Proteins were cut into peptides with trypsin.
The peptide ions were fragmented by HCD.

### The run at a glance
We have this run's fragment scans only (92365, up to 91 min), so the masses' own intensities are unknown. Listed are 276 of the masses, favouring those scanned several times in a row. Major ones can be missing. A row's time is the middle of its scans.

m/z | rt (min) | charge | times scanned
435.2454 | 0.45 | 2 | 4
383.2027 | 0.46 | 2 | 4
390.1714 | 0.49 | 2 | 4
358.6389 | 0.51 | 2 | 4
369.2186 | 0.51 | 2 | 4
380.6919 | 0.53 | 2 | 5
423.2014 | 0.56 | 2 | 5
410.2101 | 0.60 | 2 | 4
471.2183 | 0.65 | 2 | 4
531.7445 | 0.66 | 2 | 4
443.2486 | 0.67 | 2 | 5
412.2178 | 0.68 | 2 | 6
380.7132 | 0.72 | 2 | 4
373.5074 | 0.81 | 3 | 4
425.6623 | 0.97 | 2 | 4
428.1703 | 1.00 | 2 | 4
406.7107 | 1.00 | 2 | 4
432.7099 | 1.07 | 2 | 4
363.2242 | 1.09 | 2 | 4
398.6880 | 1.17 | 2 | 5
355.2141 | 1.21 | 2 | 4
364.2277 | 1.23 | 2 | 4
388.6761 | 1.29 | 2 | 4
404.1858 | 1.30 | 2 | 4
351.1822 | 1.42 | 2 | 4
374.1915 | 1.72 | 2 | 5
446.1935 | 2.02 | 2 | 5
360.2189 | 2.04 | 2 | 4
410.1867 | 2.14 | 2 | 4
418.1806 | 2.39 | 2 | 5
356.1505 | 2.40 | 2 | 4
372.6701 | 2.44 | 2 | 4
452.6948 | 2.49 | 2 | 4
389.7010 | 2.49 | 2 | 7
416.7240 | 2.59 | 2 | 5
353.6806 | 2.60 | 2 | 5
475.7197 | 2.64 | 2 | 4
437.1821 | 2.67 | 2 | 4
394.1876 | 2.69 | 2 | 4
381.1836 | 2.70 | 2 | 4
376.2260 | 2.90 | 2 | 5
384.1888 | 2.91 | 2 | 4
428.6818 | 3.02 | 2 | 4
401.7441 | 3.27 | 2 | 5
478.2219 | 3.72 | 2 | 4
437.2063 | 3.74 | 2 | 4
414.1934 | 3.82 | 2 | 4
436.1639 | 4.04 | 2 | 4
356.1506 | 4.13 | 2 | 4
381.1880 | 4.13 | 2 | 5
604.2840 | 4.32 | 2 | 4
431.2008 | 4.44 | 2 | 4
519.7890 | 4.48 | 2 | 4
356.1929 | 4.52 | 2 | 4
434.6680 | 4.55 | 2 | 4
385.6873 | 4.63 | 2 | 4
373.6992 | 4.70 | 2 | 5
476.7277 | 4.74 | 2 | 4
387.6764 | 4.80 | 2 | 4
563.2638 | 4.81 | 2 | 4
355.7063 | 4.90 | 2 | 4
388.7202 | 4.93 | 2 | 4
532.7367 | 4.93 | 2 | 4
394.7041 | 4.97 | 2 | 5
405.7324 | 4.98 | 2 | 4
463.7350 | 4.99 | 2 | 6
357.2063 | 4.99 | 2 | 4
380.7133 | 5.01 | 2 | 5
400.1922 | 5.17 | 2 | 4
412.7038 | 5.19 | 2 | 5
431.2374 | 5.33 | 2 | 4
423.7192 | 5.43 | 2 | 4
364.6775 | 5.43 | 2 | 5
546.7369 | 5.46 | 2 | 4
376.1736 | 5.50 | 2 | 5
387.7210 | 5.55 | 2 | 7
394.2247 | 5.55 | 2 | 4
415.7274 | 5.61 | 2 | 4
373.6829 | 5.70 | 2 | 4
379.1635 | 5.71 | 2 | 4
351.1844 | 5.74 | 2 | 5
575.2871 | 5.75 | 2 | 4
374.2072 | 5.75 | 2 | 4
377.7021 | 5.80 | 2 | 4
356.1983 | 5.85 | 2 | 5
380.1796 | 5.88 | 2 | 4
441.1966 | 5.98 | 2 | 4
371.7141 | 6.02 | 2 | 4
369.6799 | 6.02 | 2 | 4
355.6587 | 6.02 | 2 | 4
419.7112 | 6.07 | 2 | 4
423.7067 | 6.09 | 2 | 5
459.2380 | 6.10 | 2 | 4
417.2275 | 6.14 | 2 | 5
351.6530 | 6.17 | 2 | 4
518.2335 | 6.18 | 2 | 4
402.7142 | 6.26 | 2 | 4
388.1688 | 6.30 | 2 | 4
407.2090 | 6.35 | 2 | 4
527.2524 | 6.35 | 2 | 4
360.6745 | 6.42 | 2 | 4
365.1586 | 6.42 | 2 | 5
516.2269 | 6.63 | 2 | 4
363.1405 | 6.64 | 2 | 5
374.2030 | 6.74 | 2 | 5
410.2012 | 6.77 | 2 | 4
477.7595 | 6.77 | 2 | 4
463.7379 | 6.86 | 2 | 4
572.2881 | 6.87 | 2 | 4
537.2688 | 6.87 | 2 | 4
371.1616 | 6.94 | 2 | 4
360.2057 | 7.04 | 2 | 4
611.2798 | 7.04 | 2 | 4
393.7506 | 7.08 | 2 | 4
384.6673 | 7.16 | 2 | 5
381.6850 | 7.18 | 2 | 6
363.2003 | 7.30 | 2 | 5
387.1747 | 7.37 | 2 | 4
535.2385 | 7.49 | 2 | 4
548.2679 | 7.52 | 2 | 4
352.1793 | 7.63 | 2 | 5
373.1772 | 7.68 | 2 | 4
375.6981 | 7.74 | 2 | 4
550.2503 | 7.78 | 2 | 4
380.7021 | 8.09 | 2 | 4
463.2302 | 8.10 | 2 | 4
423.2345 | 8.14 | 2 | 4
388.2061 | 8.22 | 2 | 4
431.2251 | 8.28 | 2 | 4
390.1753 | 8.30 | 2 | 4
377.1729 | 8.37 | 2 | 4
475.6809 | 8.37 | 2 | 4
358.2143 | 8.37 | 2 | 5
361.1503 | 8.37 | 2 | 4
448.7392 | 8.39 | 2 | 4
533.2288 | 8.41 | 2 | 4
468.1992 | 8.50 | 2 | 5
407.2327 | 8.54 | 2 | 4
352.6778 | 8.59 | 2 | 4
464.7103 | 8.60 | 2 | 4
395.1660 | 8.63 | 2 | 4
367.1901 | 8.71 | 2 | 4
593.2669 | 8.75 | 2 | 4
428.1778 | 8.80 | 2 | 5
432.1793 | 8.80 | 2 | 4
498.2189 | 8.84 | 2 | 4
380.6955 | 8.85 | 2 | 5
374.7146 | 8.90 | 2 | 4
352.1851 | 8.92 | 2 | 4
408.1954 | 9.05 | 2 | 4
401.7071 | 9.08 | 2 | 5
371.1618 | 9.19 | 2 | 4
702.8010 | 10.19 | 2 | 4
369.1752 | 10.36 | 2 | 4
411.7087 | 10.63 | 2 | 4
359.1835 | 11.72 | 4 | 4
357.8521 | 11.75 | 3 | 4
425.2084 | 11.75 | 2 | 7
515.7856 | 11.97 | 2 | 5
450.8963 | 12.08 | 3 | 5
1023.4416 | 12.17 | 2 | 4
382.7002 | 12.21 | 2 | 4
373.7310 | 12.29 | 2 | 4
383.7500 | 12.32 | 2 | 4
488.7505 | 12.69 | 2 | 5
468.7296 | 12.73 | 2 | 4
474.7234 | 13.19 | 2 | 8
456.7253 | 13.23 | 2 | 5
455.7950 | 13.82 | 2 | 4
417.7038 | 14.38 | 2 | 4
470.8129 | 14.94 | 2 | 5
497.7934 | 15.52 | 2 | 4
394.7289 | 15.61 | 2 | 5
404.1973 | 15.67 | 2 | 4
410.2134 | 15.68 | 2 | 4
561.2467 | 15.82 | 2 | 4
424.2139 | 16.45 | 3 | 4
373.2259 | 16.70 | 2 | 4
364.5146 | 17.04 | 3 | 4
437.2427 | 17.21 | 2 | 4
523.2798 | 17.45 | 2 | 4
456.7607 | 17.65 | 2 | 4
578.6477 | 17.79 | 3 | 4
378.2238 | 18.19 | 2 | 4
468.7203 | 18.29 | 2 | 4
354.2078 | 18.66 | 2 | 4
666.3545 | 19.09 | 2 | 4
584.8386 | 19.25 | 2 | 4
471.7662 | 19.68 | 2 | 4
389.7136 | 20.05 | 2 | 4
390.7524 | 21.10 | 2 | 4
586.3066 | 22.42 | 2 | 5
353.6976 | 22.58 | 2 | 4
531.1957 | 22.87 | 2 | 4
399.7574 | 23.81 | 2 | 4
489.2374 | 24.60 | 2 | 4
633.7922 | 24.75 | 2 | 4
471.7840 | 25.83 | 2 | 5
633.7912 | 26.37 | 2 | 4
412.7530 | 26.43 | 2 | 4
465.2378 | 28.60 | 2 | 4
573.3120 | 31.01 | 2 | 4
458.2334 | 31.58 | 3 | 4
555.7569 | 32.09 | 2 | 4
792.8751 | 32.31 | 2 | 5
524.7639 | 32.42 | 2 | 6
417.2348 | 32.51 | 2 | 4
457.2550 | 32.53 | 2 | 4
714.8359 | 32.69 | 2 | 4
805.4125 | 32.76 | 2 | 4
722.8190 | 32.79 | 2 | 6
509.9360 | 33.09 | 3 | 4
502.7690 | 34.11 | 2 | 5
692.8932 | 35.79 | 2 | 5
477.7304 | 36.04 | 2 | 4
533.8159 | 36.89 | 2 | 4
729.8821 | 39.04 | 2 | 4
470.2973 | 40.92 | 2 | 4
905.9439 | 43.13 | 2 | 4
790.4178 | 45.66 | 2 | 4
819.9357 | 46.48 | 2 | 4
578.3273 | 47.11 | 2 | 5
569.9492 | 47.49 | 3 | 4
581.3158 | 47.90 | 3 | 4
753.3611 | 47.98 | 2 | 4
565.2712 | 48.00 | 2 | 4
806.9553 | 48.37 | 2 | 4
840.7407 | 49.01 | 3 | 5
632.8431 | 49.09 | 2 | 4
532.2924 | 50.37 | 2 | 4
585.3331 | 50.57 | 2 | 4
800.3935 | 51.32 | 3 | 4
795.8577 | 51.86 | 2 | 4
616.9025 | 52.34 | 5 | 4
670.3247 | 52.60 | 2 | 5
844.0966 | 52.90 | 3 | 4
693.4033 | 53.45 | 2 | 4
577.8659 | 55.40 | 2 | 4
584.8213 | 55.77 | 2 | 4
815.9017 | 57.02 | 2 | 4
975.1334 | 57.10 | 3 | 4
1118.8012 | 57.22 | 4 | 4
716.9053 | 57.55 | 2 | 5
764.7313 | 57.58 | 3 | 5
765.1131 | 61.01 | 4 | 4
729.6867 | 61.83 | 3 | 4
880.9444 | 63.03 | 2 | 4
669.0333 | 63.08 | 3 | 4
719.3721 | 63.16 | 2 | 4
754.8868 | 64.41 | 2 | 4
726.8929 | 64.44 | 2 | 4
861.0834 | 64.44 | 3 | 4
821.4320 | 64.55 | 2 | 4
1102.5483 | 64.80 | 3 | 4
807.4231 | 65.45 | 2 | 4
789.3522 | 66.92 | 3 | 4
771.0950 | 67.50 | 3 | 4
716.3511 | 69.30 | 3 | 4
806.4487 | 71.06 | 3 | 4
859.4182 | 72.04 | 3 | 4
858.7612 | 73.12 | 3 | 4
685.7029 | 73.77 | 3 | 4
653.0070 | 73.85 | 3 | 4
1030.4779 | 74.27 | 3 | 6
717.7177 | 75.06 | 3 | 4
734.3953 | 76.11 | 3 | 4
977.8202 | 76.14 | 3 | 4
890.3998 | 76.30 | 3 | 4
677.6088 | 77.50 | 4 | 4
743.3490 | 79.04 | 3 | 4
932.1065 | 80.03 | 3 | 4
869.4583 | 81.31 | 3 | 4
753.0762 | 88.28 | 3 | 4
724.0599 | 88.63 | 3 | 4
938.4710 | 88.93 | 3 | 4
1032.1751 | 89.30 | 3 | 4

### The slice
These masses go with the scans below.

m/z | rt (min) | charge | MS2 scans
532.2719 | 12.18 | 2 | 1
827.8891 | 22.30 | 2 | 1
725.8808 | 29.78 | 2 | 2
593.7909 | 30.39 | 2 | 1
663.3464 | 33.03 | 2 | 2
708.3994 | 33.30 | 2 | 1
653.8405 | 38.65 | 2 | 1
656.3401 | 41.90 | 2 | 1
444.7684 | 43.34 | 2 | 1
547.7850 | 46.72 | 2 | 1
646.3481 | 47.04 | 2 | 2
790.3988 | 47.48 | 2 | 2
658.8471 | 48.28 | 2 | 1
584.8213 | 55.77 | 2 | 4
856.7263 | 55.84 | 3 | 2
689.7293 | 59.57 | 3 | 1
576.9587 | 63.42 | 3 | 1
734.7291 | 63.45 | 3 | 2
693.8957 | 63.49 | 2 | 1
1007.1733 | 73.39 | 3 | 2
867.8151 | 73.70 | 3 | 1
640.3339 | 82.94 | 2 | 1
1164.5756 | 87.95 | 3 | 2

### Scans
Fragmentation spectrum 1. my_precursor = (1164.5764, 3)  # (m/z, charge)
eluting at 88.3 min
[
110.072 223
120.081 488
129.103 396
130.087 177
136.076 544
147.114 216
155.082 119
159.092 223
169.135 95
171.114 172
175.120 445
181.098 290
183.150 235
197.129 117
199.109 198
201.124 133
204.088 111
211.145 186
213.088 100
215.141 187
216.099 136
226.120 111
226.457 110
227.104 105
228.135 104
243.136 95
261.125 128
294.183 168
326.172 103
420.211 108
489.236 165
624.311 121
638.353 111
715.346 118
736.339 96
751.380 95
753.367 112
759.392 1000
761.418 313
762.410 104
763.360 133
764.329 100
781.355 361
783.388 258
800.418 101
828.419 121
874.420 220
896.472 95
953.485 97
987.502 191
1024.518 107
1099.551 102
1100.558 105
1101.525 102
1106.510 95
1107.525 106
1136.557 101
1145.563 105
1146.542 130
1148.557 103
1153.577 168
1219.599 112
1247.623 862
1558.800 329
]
Suggested sequence: FSN[+0.9840]GFNIPDLISQELGAEPTLPYLDPELTGDK [75%] or FSNGFN[+0.9840]IPDLISQELGAEPTLPYLDPELTGDK [10%] or anything else [15%]
Same sequence; the site is what is uncertain.
Fragment assignments for the first candidate:
- 147.114: y1
- 420.211: y4
- 759.392: y7
- 874.420: y8
- 987.502: y9
- 1247.623: y11
- 624.311: y11²⁺
- 1558.800: y14
- 781.355: b7
- 1106.510: b10
- 1219.599: b11
- 129.103: y1-H2O
- 130.087: y1-NH3
- 764.329: b7-NH3
- 171.114: int LG
- 181.098: int PT-H2O
- 183.150: int IP-CO
- 197.129: int TL-H2O
- 199.109: int PT
- 201.124: int IS
- 211.145: int IP
- 213.088: int PD
- 215.141: int TL
- 216.099: int SQ
- 227.104: int EP
- 228.135: int NI
- 243.136: int EL
- 261.125: int PY
- 326.172: int IPD
- 489.236: int PYLD
- 120.081: F immonium
- 136.076: Y immonium

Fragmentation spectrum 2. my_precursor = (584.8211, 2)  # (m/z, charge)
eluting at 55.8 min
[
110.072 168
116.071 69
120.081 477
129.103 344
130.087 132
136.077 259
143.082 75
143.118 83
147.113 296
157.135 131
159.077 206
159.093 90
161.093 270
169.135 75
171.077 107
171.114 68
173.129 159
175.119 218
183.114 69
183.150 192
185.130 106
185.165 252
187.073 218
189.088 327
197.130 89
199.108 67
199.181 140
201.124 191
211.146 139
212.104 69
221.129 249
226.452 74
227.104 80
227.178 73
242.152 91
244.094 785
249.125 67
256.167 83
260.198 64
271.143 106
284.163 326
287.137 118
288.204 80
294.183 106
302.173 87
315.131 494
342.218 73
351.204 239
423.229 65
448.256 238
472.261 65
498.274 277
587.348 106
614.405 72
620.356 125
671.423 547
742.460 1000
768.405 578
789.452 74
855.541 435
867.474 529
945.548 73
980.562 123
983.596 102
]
Suggested sequence: TSIVGNVFGFK [99%]
Fragment assignments:
- 147.113: y1
- 294.183: y2
- 351.204: y3
- 498.274: y4
- 768.405: y7
- 867.474: y8
- 980.562: y9
- 189.088: b2
- 302.173: b3
- 129.103: y1-H2O
- 130.087: y1-NH3
- 171.077: b2-H2O
- 284.163: b3-H2O
- 161.093: a2
- 271.143: int VGN
- 120.081: F immonium

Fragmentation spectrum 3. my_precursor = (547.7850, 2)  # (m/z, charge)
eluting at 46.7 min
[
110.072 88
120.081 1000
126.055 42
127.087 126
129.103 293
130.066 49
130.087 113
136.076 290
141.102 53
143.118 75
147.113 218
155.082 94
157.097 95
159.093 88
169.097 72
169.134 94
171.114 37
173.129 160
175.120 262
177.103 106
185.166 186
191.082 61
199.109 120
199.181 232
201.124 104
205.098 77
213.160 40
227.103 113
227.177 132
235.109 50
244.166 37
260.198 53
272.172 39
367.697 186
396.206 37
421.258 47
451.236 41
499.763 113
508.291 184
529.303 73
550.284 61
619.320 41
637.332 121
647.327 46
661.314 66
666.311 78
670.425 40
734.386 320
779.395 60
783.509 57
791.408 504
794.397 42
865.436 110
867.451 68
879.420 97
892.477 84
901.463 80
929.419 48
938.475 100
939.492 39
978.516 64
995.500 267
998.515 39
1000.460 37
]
Suggested sequence: VGFGPESVFR [99%]
Fragment assignments:
- 175.120: y1
- 421.258: y3
- 508.291: y4
- 637.332: y5
- 734.386: y6
- 367.697: y6²⁺
- 791.408: y7
- 396.206: y7²⁺
- 938.475: y8
- 995.500: y9
- 157.097: b2
- 619.320: y5-H2O
- 129.103: a2
- 127.087: int GP-CO
- 155.082: int GP
- 177.103: int GF-CO
- 199.109: int PE-CO
- 205.098: int GF
- 227.103: int PE
- 120.081: F immonium

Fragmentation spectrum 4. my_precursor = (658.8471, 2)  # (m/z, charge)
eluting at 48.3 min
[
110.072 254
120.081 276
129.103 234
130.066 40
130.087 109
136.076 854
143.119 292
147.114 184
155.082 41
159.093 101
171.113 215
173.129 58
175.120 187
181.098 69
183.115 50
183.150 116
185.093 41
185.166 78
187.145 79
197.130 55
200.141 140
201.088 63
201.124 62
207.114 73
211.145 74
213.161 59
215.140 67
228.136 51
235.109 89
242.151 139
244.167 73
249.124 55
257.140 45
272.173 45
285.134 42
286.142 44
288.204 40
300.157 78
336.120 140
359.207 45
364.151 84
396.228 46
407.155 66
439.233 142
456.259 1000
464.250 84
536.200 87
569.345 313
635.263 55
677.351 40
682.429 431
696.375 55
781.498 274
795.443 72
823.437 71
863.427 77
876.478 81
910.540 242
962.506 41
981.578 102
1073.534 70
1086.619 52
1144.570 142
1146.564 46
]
Suggested sequence: GDYAEVLLPPSR [99%]
Fragment assignments:
- 175.120: y1
- 359.207: y3
- 456.259: y4
- 569.345: y5
- 682.429: y6
- 781.498: y7
- 910.540: y8
- 981.578: y9
- 336.120: b3
- 407.155: b4
- 536.200: b5
- 635.263: b6
- 439.233: y4-NH3
- 183.150: int LP-CO
- 185.093: int PS
- 185.166: int VL-CO
- 201.088: int AE
- 207.114: int YA-CO
- 211.145: int LP
- 213.161: int VL
- 235.109: int YA
- 300.157: int AEV
- 364.151: int YAE
- 136.076: Y immonium

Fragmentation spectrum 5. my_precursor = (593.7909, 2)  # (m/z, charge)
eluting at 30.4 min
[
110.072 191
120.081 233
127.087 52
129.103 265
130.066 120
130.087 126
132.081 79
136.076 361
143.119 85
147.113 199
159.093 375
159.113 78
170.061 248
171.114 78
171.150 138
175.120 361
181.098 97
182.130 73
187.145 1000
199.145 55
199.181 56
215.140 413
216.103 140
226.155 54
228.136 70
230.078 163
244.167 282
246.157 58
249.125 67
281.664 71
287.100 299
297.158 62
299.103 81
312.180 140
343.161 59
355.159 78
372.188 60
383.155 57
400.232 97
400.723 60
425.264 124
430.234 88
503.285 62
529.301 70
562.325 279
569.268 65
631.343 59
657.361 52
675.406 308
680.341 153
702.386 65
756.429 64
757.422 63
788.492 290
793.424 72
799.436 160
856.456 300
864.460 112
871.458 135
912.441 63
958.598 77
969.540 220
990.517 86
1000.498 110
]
Suggested sequence: WEDVQVGEPK [99%]
Fragment assignments:
- 147.113: y1
- 244.167: y2
- 430.234: y4
- 529.301: y5
- 657.361: y6
- 756.429: y7
- 871.458: y8
- 1000.498: y9
- 129.103: y1-H2O
- 130.087: y1-NH3
- 226.155: y2-H2O
- 159.093: W immonium
Probably co-isolated: TILGPAQNIEK (2+, m/z 592.34): b2 215.140, y4 503.285, y5 631.343, y6 702.386, y7 799.436, y8 856.456, y9 969.540

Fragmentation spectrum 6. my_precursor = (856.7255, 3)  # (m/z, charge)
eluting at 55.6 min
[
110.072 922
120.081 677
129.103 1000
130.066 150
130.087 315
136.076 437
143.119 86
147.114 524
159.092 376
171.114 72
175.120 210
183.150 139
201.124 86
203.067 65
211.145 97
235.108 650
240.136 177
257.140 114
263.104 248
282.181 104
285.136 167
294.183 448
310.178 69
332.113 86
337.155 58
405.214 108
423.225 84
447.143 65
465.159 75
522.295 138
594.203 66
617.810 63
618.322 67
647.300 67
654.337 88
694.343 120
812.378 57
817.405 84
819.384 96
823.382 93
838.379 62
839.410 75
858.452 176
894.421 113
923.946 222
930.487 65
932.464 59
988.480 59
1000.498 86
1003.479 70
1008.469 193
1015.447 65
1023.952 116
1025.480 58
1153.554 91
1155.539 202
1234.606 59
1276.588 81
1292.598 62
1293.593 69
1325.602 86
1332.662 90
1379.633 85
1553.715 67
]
Suggested sequence: DFSDEKPLAWSHFNAEGDVEFK [99%]
Fragment assignments:
- 147.114: y1
- 294.183: y2
- 423.225: y3
- 522.295: y4
- 694.343: y6
- 823.382: y7
- 894.421: y8
- 1008.469: y9
- 1155.539: y10
- 1292.598: y11
- 1379.633: y12
- 923.946: y16²⁺
- 1153.554: y20²⁺
- 263.104: b2
- 465.159: b4
- 594.203: b5
- 1003.479: b9
- 1276.588: b11
- 1023.952: b18²⁺
- 129.103: y1-H2O
- 130.087: y1-NH3
- 405.214: y3-H2O
- 1015.447: b18-NH3²⁺
- 235.108: a2
- 183.150: int PL-CO
- 203.067: int SD
- 211.145: int PL
- 257.140: int HF-CO
- 282.181: int PLA
- 285.136: int HF
- 332.113: int SDE
- 110.072: H immonium
- 120.081: F immonium
- 159.092: W immonium
- 1293.593: y11+i

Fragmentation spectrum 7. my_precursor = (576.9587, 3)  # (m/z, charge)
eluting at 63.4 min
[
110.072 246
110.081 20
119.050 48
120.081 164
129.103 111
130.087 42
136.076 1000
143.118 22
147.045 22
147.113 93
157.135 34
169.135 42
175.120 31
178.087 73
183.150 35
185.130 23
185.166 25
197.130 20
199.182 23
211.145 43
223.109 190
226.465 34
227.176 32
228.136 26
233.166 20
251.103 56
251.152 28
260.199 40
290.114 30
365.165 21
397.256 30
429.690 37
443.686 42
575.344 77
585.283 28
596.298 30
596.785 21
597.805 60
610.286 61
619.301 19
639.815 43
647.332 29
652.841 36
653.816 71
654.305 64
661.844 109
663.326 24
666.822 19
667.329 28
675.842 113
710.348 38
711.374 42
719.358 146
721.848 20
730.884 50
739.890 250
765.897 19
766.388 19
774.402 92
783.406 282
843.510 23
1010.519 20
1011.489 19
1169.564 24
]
Suggested sequence: YSGVGAAIEYAVLHLK + a calcium ion in place of two protons (+37.947 Da) (site open) [90%]
Fragment assignments:
- 147.113: y1
- 260.199: y2
- 397.256: y3
- 843.510: y7
- 661.844: y12²⁺
- 711.374: y13²⁺
- 739.890: y14²⁺
- 783.406: y15²⁺
- 251.103: b2
- 129.103: y1-H2O
- 130.087: y1-NH3
- 652.841: y12-H2O²⁺
- 730.884: y14-H2O²⁺
- 774.402: y15-H2O²⁺
- 290.114: b3-H2O
- 223.109: a2
- 157.135: int AI-CO
- 185.130: int AI
- 228.136: int VGA
- 251.152: int LH
- 110.072: H immonium
- 136.076: Y immonium

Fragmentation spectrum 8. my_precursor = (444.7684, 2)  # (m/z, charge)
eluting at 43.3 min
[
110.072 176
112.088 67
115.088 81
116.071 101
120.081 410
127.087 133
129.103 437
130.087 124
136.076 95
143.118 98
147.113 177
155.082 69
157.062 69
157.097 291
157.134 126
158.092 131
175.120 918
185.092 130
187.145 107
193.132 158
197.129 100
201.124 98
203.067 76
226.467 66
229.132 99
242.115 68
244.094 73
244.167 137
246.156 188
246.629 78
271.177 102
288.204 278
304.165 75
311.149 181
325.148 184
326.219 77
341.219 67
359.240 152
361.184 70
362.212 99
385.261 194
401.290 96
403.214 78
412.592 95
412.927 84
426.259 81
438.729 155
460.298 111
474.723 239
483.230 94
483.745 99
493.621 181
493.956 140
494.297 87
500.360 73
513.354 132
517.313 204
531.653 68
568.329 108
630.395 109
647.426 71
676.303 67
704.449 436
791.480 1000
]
Suggested sequence: PSGFVLLR [99%]
Fragment assignments:
- 175.120: y1
- 288.204: y2
- 401.290: y3
- 500.360: y4
- 647.426: y5
- 704.449: y6
- 791.480: y7
- 185.092: b2
- 242.115: b3
- 158.092: y1-NH3
- 271.177: y2-NH3
- 630.395: y5-NH3
- 157.097: a2
- 304.165: int GFV
- 112.088: R-NH3 immonium
- 120.081: F immonium

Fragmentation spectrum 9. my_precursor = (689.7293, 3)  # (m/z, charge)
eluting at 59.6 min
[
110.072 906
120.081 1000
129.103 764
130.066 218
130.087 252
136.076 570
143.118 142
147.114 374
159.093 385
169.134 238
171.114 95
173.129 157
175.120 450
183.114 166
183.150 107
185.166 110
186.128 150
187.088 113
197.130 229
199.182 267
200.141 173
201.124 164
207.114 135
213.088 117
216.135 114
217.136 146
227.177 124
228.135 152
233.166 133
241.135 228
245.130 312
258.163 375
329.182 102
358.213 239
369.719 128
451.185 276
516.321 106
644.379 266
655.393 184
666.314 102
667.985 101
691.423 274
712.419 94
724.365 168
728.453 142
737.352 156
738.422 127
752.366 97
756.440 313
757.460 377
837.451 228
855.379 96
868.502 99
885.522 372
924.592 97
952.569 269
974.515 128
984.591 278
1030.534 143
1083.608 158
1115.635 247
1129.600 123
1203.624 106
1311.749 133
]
Suggested sequence: RAVLTNTPVMVQIQELVR [99%]
Fragment assignments:
- 175.120: y1
- 516.321: y4
- 644.379: y5
- 757.460: y6
- 885.522: y7
- 984.591: y8
- 1115.635: y9
- 1311.749: y11
- 655.393: b6
- 756.440: b7
- 952.569: b9
- 1083.608: b10
- 712.419: b13²⁺
- 868.502: y7-NH3
- 738.422: b7-H2O
- 369.719: b7-H2O²⁺
- 329.182: int LTN
Probably co-isolated: HTDVLDAITQHLEIGSYR (3+, m/z 690.02): y6 724.365, b7 752.366, y7 837.451, y8 974.515, y10 1203.624

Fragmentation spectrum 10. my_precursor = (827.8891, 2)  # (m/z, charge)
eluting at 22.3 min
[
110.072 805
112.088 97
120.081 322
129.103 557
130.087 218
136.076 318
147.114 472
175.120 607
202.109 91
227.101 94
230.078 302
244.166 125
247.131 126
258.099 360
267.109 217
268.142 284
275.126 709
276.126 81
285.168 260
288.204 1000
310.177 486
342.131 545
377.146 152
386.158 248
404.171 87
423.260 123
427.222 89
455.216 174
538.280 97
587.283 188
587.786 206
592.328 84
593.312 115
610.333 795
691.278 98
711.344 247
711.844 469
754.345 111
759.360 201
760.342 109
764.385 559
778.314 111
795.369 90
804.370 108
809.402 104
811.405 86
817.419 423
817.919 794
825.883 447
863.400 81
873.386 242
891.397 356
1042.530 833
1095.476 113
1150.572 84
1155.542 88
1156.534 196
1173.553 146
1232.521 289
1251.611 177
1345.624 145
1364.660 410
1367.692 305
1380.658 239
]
Suggested sequence: HHETGESLPEDIYK [99%]
Fragment assignments:
- 147.114: y1
- 310.177: y2
- 423.260: y3
- 764.385: y6
- 1150.572: y10
- 1251.611: y11
- 1380.658: y12
- 759.360: y13²⁺
- 275.126: b2
- 404.171: b3
- 691.278: b6
- 778.314: b7
- 891.397: b8
- 1232.521: b11
- 129.103: y1-H2O
- 130.087: y1-NH3
- 386.158: b3-H2O
- 873.386: b8-H2O
- 247.131: a2
- 863.400: a8
- 342.131: int PED
- 427.222: int ESLP
- 455.216: int LPED
- 110.072: H immonium
- 136.076: Y immonium

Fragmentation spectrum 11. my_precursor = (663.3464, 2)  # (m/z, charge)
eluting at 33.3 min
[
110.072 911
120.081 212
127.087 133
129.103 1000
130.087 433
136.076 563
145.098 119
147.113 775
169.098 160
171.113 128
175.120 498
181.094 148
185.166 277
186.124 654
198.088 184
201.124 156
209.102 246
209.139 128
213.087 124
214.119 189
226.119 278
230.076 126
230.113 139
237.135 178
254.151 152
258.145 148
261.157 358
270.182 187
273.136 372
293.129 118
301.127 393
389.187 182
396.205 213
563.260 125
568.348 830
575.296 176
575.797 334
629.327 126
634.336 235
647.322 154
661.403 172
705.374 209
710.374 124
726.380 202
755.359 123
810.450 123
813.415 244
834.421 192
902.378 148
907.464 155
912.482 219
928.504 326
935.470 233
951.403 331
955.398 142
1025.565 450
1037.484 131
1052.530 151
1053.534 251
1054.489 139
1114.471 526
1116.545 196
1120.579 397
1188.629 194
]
Suggested sequence: HYLVSPPEIDR [99%]
Fragment assignments:
- 175.120: y1
- 629.327: y5
- 726.380: y6
- 813.415: y7
- 912.482: y8
- 1025.565: y9
- 1188.629: y10
- 301.127: b2
- 396.205: b3-H2O
- 273.136: a2
- 110.072: H immonium
- 136.076: Y immonium

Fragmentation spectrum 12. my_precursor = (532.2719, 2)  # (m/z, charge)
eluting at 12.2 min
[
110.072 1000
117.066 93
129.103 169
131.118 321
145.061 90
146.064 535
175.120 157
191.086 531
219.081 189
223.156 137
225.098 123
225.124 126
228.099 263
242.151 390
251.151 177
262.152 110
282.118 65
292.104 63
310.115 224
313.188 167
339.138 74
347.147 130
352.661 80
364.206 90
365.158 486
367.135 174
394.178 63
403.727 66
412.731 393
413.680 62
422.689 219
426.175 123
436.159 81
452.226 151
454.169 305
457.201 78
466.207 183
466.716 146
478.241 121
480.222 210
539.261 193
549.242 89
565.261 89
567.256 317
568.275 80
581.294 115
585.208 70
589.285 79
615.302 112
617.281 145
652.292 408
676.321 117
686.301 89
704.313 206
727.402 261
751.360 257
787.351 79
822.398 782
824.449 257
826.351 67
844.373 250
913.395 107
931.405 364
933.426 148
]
Suggested sequence: LQAVSSSESR [95%]
Fragment assignments:
- 175.120: y1
- 262.152: y2
- 565.261: y5
- 652.292: y6
- 751.360: y7
- 822.398: y8
- 242.151: b2
- 313.188: b3
- 933.426: y9-NH3
- 225.124: b2-NH3

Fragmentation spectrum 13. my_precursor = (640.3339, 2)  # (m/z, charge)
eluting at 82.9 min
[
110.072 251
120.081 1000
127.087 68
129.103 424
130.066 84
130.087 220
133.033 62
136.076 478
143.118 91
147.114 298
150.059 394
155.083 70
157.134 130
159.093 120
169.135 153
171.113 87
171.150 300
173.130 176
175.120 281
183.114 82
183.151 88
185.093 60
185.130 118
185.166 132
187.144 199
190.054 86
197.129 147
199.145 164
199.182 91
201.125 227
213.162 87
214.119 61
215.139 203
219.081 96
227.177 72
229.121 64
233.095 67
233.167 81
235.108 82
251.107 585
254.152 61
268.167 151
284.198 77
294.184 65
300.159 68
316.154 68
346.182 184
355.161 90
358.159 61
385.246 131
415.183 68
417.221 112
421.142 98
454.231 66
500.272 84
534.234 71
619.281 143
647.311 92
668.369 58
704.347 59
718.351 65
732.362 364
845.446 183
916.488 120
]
Suggested sequence: unknown

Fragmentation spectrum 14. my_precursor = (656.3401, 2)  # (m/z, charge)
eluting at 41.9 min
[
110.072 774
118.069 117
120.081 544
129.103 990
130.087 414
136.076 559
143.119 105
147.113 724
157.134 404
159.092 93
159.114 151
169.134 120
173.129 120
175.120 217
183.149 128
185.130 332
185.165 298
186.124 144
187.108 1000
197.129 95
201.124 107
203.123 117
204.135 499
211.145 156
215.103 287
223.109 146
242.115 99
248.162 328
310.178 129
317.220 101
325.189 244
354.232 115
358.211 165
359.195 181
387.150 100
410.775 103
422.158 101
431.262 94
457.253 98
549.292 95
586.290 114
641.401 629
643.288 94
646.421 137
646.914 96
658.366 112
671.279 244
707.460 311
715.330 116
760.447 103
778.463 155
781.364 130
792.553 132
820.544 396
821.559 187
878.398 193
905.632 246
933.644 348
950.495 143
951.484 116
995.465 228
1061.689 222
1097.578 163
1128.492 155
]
Suggested sequence: DVDGFHPLNIGK [99%]
Fragment assignments:
- 147.113: y1
- 204.135: y2
- 317.220: y3
- 431.262: y4
- 641.401: y6
- 778.463: y7
- 1097.578: y10
- 549.292: y10²⁺
- 215.103: b2
- 387.150: b4
- 671.279: b6
- 995.465: b9
- 129.103: y1-H2O
- 130.087: y1-NH3
- 186.124: y2-H2O
- 187.108: a2
- 643.288: a6
- 325.189: int PLN
- 110.072: H immonium
- 120.081: F immonium
Probably co-isolated: IASYYEEFYK (2+, m/z 656.81): b2 185.130, y2 310.178, y4 586.290, y5 715.330, y6 878.398, y8 1128.492

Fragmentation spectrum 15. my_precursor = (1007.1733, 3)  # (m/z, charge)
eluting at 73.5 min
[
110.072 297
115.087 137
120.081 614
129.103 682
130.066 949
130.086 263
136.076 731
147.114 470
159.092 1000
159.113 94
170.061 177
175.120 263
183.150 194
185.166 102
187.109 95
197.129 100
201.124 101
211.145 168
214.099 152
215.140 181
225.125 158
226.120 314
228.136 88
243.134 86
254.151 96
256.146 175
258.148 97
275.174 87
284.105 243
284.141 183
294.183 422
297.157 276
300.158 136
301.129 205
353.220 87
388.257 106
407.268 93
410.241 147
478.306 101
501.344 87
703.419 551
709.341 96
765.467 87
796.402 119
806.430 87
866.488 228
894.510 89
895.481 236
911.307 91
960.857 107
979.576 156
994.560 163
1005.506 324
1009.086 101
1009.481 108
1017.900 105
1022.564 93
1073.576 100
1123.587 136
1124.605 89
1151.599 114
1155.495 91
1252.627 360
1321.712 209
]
Suggested sequence: IFSHPDVVVEEPWYGLEQEYTLLQK [99%]
Fragment assignments:
- 147.114: y1
- 275.174: y2
- 388.257: y3
- 501.344: y4
- 765.467: y6
- 894.510: y7
- 1022.564: y8
- 1151.599: y9
- 1321.712: y11
- 243.134: b4²⁺
- 796.402: b7
- 895.481: b8
- 994.560: b9
- 1123.587: b10
- 1252.627: b11
- 129.103: y1-H2O
- 130.086: y1-NH3
- 258.148: y2-NH3
- 300.158: int GLE
- 110.072: H immonium
- 120.081: F immonium
- 136.076: Y immonium
- 159.092: W immonium

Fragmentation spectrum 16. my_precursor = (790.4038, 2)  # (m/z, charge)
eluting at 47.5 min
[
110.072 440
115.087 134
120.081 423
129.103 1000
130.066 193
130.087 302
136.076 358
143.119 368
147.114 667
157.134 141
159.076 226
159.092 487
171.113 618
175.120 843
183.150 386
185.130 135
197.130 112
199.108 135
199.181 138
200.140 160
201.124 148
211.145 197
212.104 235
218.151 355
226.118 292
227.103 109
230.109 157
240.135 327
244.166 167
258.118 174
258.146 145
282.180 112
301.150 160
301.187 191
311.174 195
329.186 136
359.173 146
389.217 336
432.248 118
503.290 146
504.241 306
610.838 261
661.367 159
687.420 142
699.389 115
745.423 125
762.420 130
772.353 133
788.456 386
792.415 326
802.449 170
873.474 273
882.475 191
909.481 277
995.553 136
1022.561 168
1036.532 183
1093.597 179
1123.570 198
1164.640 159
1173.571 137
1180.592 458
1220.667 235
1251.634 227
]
Suggested sequence: WGNGAAIFTTSGVAAR selected as M+1 [70%] or WGN[+0.9840]GAAIFTTSGVAAR [15%] or anything else [15%]
The extra dalton could be deamidation or an isotope peak.
Fragment assignments for the first candidate:
- 175.120: y1
- 661.367: y7
- 762.420: y8
- 909.481: y9
- 1022.561: y10
- 1093.597: y11
- 1164.640: y12
- 120.081: F immonium
- 159.092: W immonium

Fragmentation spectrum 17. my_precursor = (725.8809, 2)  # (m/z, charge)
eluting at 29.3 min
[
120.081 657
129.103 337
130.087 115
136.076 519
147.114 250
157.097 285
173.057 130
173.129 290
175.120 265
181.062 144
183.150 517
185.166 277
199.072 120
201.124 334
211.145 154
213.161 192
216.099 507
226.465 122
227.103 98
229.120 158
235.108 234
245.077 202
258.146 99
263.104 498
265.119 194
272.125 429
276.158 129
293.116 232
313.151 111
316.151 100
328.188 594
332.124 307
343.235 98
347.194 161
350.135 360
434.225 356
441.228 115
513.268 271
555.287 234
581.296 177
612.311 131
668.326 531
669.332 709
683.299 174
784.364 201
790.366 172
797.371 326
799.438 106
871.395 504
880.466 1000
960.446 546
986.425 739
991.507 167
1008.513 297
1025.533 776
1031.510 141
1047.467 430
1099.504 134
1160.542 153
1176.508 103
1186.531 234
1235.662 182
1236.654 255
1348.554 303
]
Suggested sequence: SQPIPEVNNEPVK [99%]
Fragment assignments:
- 147.114: y1
- 343.235: y3
- 799.438: y7
- 1025.533: y9
- 513.268: y9²⁺
- 1235.662: y11
- 216.099: b2
- 313.151: b3
- 129.103: y1-H2O
- 130.087: y1-NH3
- 1008.513: y9-NH3
- 199.072: b2-NH3
Probably co-isolated: VGDESYESFSAEK (2+, m/z 724.32): b2 157.097, b3 272.125, y2 276.158, y3 347.194, y4 434.225, y5 581.296, y6 668.326, y7 797.371, y9 1047.467, y10 1176.508, y12 1348.554

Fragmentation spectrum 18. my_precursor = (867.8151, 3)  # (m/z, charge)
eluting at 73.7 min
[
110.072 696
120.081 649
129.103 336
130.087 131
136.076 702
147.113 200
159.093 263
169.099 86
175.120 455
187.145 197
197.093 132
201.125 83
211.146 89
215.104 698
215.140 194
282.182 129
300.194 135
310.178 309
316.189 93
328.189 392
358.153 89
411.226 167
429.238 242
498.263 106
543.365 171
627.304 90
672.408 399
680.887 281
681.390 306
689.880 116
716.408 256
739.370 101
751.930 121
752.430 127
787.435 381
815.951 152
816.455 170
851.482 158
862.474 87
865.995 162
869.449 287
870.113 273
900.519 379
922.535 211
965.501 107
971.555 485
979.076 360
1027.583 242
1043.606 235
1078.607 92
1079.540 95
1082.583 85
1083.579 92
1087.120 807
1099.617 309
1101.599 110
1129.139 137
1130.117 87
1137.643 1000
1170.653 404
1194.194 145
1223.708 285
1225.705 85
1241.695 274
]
Suggested sequence: [+42.0106]-ATLTSELLRPVHAAQALDEAALLR [99%]
Fragment assignments:
- 175.120: y1
- 543.365: y5
- 672.408: y6
- 787.435: y7
- 900.519: y8
- 971.555: y9
- 1099.617: y10
- 1170.653: y11
- 1241.695: y12
- 689.880: y13²⁺
- 865.995: y16²⁺
- 922.535: y17²⁺
- 979.076: y18²⁺
- 1043.606: y19²⁺
- 1087.120: y20²⁺
- 1137.643: y21²⁺
- 1194.194: y22²⁺
- 215.104: b2
- 328.189: b3
- 429.238: b4
- 1027.583: b9
- 1223.708: b11
- 680.887: b12²⁺
- 716.408: b13²⁺
- 751.930: b14²⁺
- 815.951: b15²⁺
- 851.482: b16²⁺
- 1082.583: y10-NH3
- 1078.607: y20-NH3²⁺
- 1129.139: y21-NH3²⁺
- 197.093: b2-H2O
- 310.178: b3-H2O
- 411.226: b4-H2O
- 498.263: b5-H2O
- 627.304: b6-H2O
- 300.194: a3
- 187.145: int TL-CO
- 215.140: int TL
- 316.189: int TLT
- 110.072: H immonium
- 681.390: b12²⁺+i
- 752.430: b14²⁺+i
- 816.455: b15²⁺+i
- 1083.579: y10-NH3+i

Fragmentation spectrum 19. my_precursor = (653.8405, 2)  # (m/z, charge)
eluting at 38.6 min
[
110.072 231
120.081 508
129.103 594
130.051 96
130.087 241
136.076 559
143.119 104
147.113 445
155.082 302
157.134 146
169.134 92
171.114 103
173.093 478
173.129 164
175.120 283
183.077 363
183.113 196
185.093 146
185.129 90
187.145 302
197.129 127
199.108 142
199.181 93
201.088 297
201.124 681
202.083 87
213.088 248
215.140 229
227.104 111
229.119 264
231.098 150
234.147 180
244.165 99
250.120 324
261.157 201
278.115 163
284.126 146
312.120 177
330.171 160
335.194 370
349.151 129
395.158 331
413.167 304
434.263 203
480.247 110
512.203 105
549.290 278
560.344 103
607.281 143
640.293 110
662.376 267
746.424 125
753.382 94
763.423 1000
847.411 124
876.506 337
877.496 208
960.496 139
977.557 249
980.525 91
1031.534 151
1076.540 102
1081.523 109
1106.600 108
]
Suggested sequence: EAETITLDVTSK [99%]
Fragment assignments:
- 147.113: y1
- 234.147: y2
- 335.194: y3
- 434.263: y4
- 549.290: y5
- 662.376: y6
- 763.423: y7
- 876.506: y8
- 977.557: y9
- 1106.600: y10
- 201.088: b2
- 129.103: y1-H2O
- 130.087: y1-NH3
- 183.077: b2-H2O
- 312.120: b3-H2O
- 413.167: b4-H2O
- 173.093: a2

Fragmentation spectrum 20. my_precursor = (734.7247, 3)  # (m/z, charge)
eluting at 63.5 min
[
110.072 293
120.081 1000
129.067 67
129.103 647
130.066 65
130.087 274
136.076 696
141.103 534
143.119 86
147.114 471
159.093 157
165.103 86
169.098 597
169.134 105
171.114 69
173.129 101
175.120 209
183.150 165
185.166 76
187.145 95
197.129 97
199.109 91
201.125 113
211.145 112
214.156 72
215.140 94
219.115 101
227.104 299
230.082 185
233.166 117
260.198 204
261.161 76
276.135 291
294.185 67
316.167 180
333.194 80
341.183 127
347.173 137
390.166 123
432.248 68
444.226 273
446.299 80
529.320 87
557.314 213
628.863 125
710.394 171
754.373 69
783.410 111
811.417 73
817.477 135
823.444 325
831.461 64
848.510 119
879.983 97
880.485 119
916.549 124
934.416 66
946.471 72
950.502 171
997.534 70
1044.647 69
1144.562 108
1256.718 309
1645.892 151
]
Suggested sequence: PAFQLPEYPDKVELESVLK [99%]
Fragment assignments:
- 147.114: y1
- 260.198: y2
- 446.299: y4
- 817.477: y7
- 916.549: y8
- 1044.647: y9
- 1256.718: y11
- 628.863: y11²⁺
- 710.394: y12²⁺
- 1645.892: y14
- 823.444: y14²⁺
- 879.983: y15²⁺
- 169.098: b2
- 316.167: b3
- 444.226: b4
- 557.314: b5
- 783.410: b7
- 946.471: b8
- 129.103: y1-H2O
- 130.087: y1-NH3
- 215.140: y4-NH3²⁺
- 141.103: a2
- 529.320: a5
- 183.150: int LP-CO
- 199.109: int PE-CO
- 211.145: int LP
- 219.115: int AF
- 227.104: int PE
- 276.135: int FQ
- 341.183: int PDK
- 347.173: int AFQ
- 390.166: int PEY
- 120.081: F immonium
- 136.076: Y immonium
- 880.485: y15²⁺+i

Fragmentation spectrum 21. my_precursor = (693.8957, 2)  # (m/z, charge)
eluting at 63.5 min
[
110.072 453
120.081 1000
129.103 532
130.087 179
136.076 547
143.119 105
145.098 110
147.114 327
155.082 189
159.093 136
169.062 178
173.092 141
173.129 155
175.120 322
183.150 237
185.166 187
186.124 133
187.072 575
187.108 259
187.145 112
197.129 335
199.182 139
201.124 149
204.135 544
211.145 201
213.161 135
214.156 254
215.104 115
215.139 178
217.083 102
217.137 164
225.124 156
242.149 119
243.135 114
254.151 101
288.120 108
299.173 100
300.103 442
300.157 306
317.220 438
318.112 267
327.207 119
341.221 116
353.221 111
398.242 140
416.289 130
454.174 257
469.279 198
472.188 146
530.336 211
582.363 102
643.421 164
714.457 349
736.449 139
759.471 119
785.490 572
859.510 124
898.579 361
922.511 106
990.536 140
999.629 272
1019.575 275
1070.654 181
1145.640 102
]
Suggested sequence: QLSEAVLESIIGK [90%]
Fragment assignments:
- 147.114: y1
- 204.135: y2
- 317.220: y3
- 759.471: y7
- 1145.640: y11
- 242.149: b2
- 129.103: y1-H2O
- 130.087: y1-NH3
- 186.124: y2-H2O
- 187.108: y2-NH3
- 225.124: b2-NH3
- 214.156: a2
Probably co-isolated: EGMATLAALNVLGK (2+, m/z 694.38): b2 187.072, b3 318.112, y4 416.289, y5 530.336, y6 643.421, y7 714.457, y8 785.490, y9 898.579, y10 999.629

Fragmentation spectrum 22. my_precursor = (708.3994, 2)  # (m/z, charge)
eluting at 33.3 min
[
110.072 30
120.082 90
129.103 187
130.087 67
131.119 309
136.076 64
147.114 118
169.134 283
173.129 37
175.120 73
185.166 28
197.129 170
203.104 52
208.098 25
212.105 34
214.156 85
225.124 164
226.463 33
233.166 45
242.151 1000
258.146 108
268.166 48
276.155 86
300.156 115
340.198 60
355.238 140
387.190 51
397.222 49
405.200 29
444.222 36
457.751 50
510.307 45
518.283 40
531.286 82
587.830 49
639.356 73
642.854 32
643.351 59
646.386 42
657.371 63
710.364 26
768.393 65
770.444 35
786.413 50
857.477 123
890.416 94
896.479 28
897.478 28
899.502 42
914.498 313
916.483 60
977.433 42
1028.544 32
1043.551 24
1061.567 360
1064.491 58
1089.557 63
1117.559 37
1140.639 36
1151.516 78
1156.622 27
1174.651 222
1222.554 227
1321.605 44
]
Suggested sequence: LQIFGPNKLEEK [50%] or IQIFGPNKLEEK [50%]
The sequence fits with Ile and with Leu.
Fragment assignments for the first candidate:
- 147.114: y1
- 276.155: y2
- 405.200: y3
- 518.283: y4
- 857.477: y7
- 914.498: y8
- 457.751: y8²⁺
- 1061.567: y9
- 531.286: y9²⁺
- 1174.651: y10
- 587.830: y10²⁺
- 242.151: b2
- 355.238: b3
- 1140.639: b10
- 129.103: y1-H2O
- 130.087: y1-NH3
- 258.146: y2-H2O
- 387.190: y3-H2O
- 896.479: y8-H2O
- 897.478: y8-NH3
- 1043.551: y9-H2O
- 642.854: y11-H2O²⁺
- 643.351: y11-NH3²⁺
- 225.124: b2-NH3
- 639.356: b6-NH3
- 214.156: a2
- 212.105: int PN
- 340.198: int PNK
- 397.222: int GPNK
- 120.082: F immonium

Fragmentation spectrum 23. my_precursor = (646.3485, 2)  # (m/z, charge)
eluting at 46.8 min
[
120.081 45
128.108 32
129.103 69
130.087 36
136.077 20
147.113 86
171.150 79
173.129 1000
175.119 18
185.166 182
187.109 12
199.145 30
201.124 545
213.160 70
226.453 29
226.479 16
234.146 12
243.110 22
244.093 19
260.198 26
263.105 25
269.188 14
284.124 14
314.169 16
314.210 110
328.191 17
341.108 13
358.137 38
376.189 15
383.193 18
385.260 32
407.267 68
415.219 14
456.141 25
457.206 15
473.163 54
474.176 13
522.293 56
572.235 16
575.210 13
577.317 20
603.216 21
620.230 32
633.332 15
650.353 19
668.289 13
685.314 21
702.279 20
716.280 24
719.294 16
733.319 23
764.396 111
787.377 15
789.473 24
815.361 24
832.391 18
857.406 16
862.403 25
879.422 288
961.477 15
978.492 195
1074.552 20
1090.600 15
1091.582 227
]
Suggested sequence: TVLVDNQDFLK [99%]
Fragment assignments:
- 147.113: y1
- 260.198: y2
- 407.267: y3
- 522.293: y4
- 650.353: y5
- 764.396: y6
- 879.422: y7
- 978.492: y8
- 1091.582: y9
- 201.124: b2
- 314.210: b3
- 129.103: y1-H2O
- 130.087: y1-NH3
- 633.332: y5-NH3
- 862.403: y7-NH3
- 1074.552: y9-NH3
- 173.129: a2
- 185.166: int VL-CO
- 213.160: int VL
- 243.110: int NQ
- 244.093: int QD
- 263.105: int DF
- 358.137: int DNQ
- 376.189: int DFL
- 457.206: int VDNQ
- 473.163: int DNQD
- 120.081: F immonium

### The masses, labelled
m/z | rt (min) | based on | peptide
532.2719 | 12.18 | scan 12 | LQAVSSSESR
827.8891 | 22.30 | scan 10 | HHETGESLPEDIYK
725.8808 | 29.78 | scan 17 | SQPIPEVNNEPVK
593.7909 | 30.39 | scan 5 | WEDVQVGEPK
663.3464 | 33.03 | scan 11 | HYLVSPPEIDR
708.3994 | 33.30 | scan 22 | LQIFGPNKLEEK (I or L uncertain)
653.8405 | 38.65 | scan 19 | EAETITLDVTSK
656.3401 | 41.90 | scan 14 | DVDGFHPLNIGK
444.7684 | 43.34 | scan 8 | PSGFVLLR
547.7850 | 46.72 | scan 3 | VGFGPESVFR
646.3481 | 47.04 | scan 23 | TVLVDNQDFLK
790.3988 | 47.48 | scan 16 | WGNGAAIFTTSGVAAR selected as M+1 (uncertain)
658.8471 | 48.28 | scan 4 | GDYAEVLLPPSR
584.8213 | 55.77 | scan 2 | TSIVGNVFGFK
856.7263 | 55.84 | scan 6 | DFSDEKPLAWSHFNAEGDVEFK
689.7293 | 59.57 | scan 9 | RAVLTNTPVMVQIQELVR
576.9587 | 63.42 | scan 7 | YSGVGAAIEYAVLHLK with a calcium ion in place of two protons (+37.947 Da); the site is not settled
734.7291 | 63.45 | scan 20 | PAFQLPEYPDKVELESVLK
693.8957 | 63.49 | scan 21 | QLSEAVLESIIGK
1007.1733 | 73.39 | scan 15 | IFSHPDVVVEEPWYGLEQEYTLLQK
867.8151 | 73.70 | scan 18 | [+42.0106]-ATLTSELLRPVHAAQALDEAALLR
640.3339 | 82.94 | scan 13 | no label
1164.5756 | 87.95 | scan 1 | FSN[+0.9840]GFNIPDLISQELGAEPTLPYLDPELTGDK (uncertain)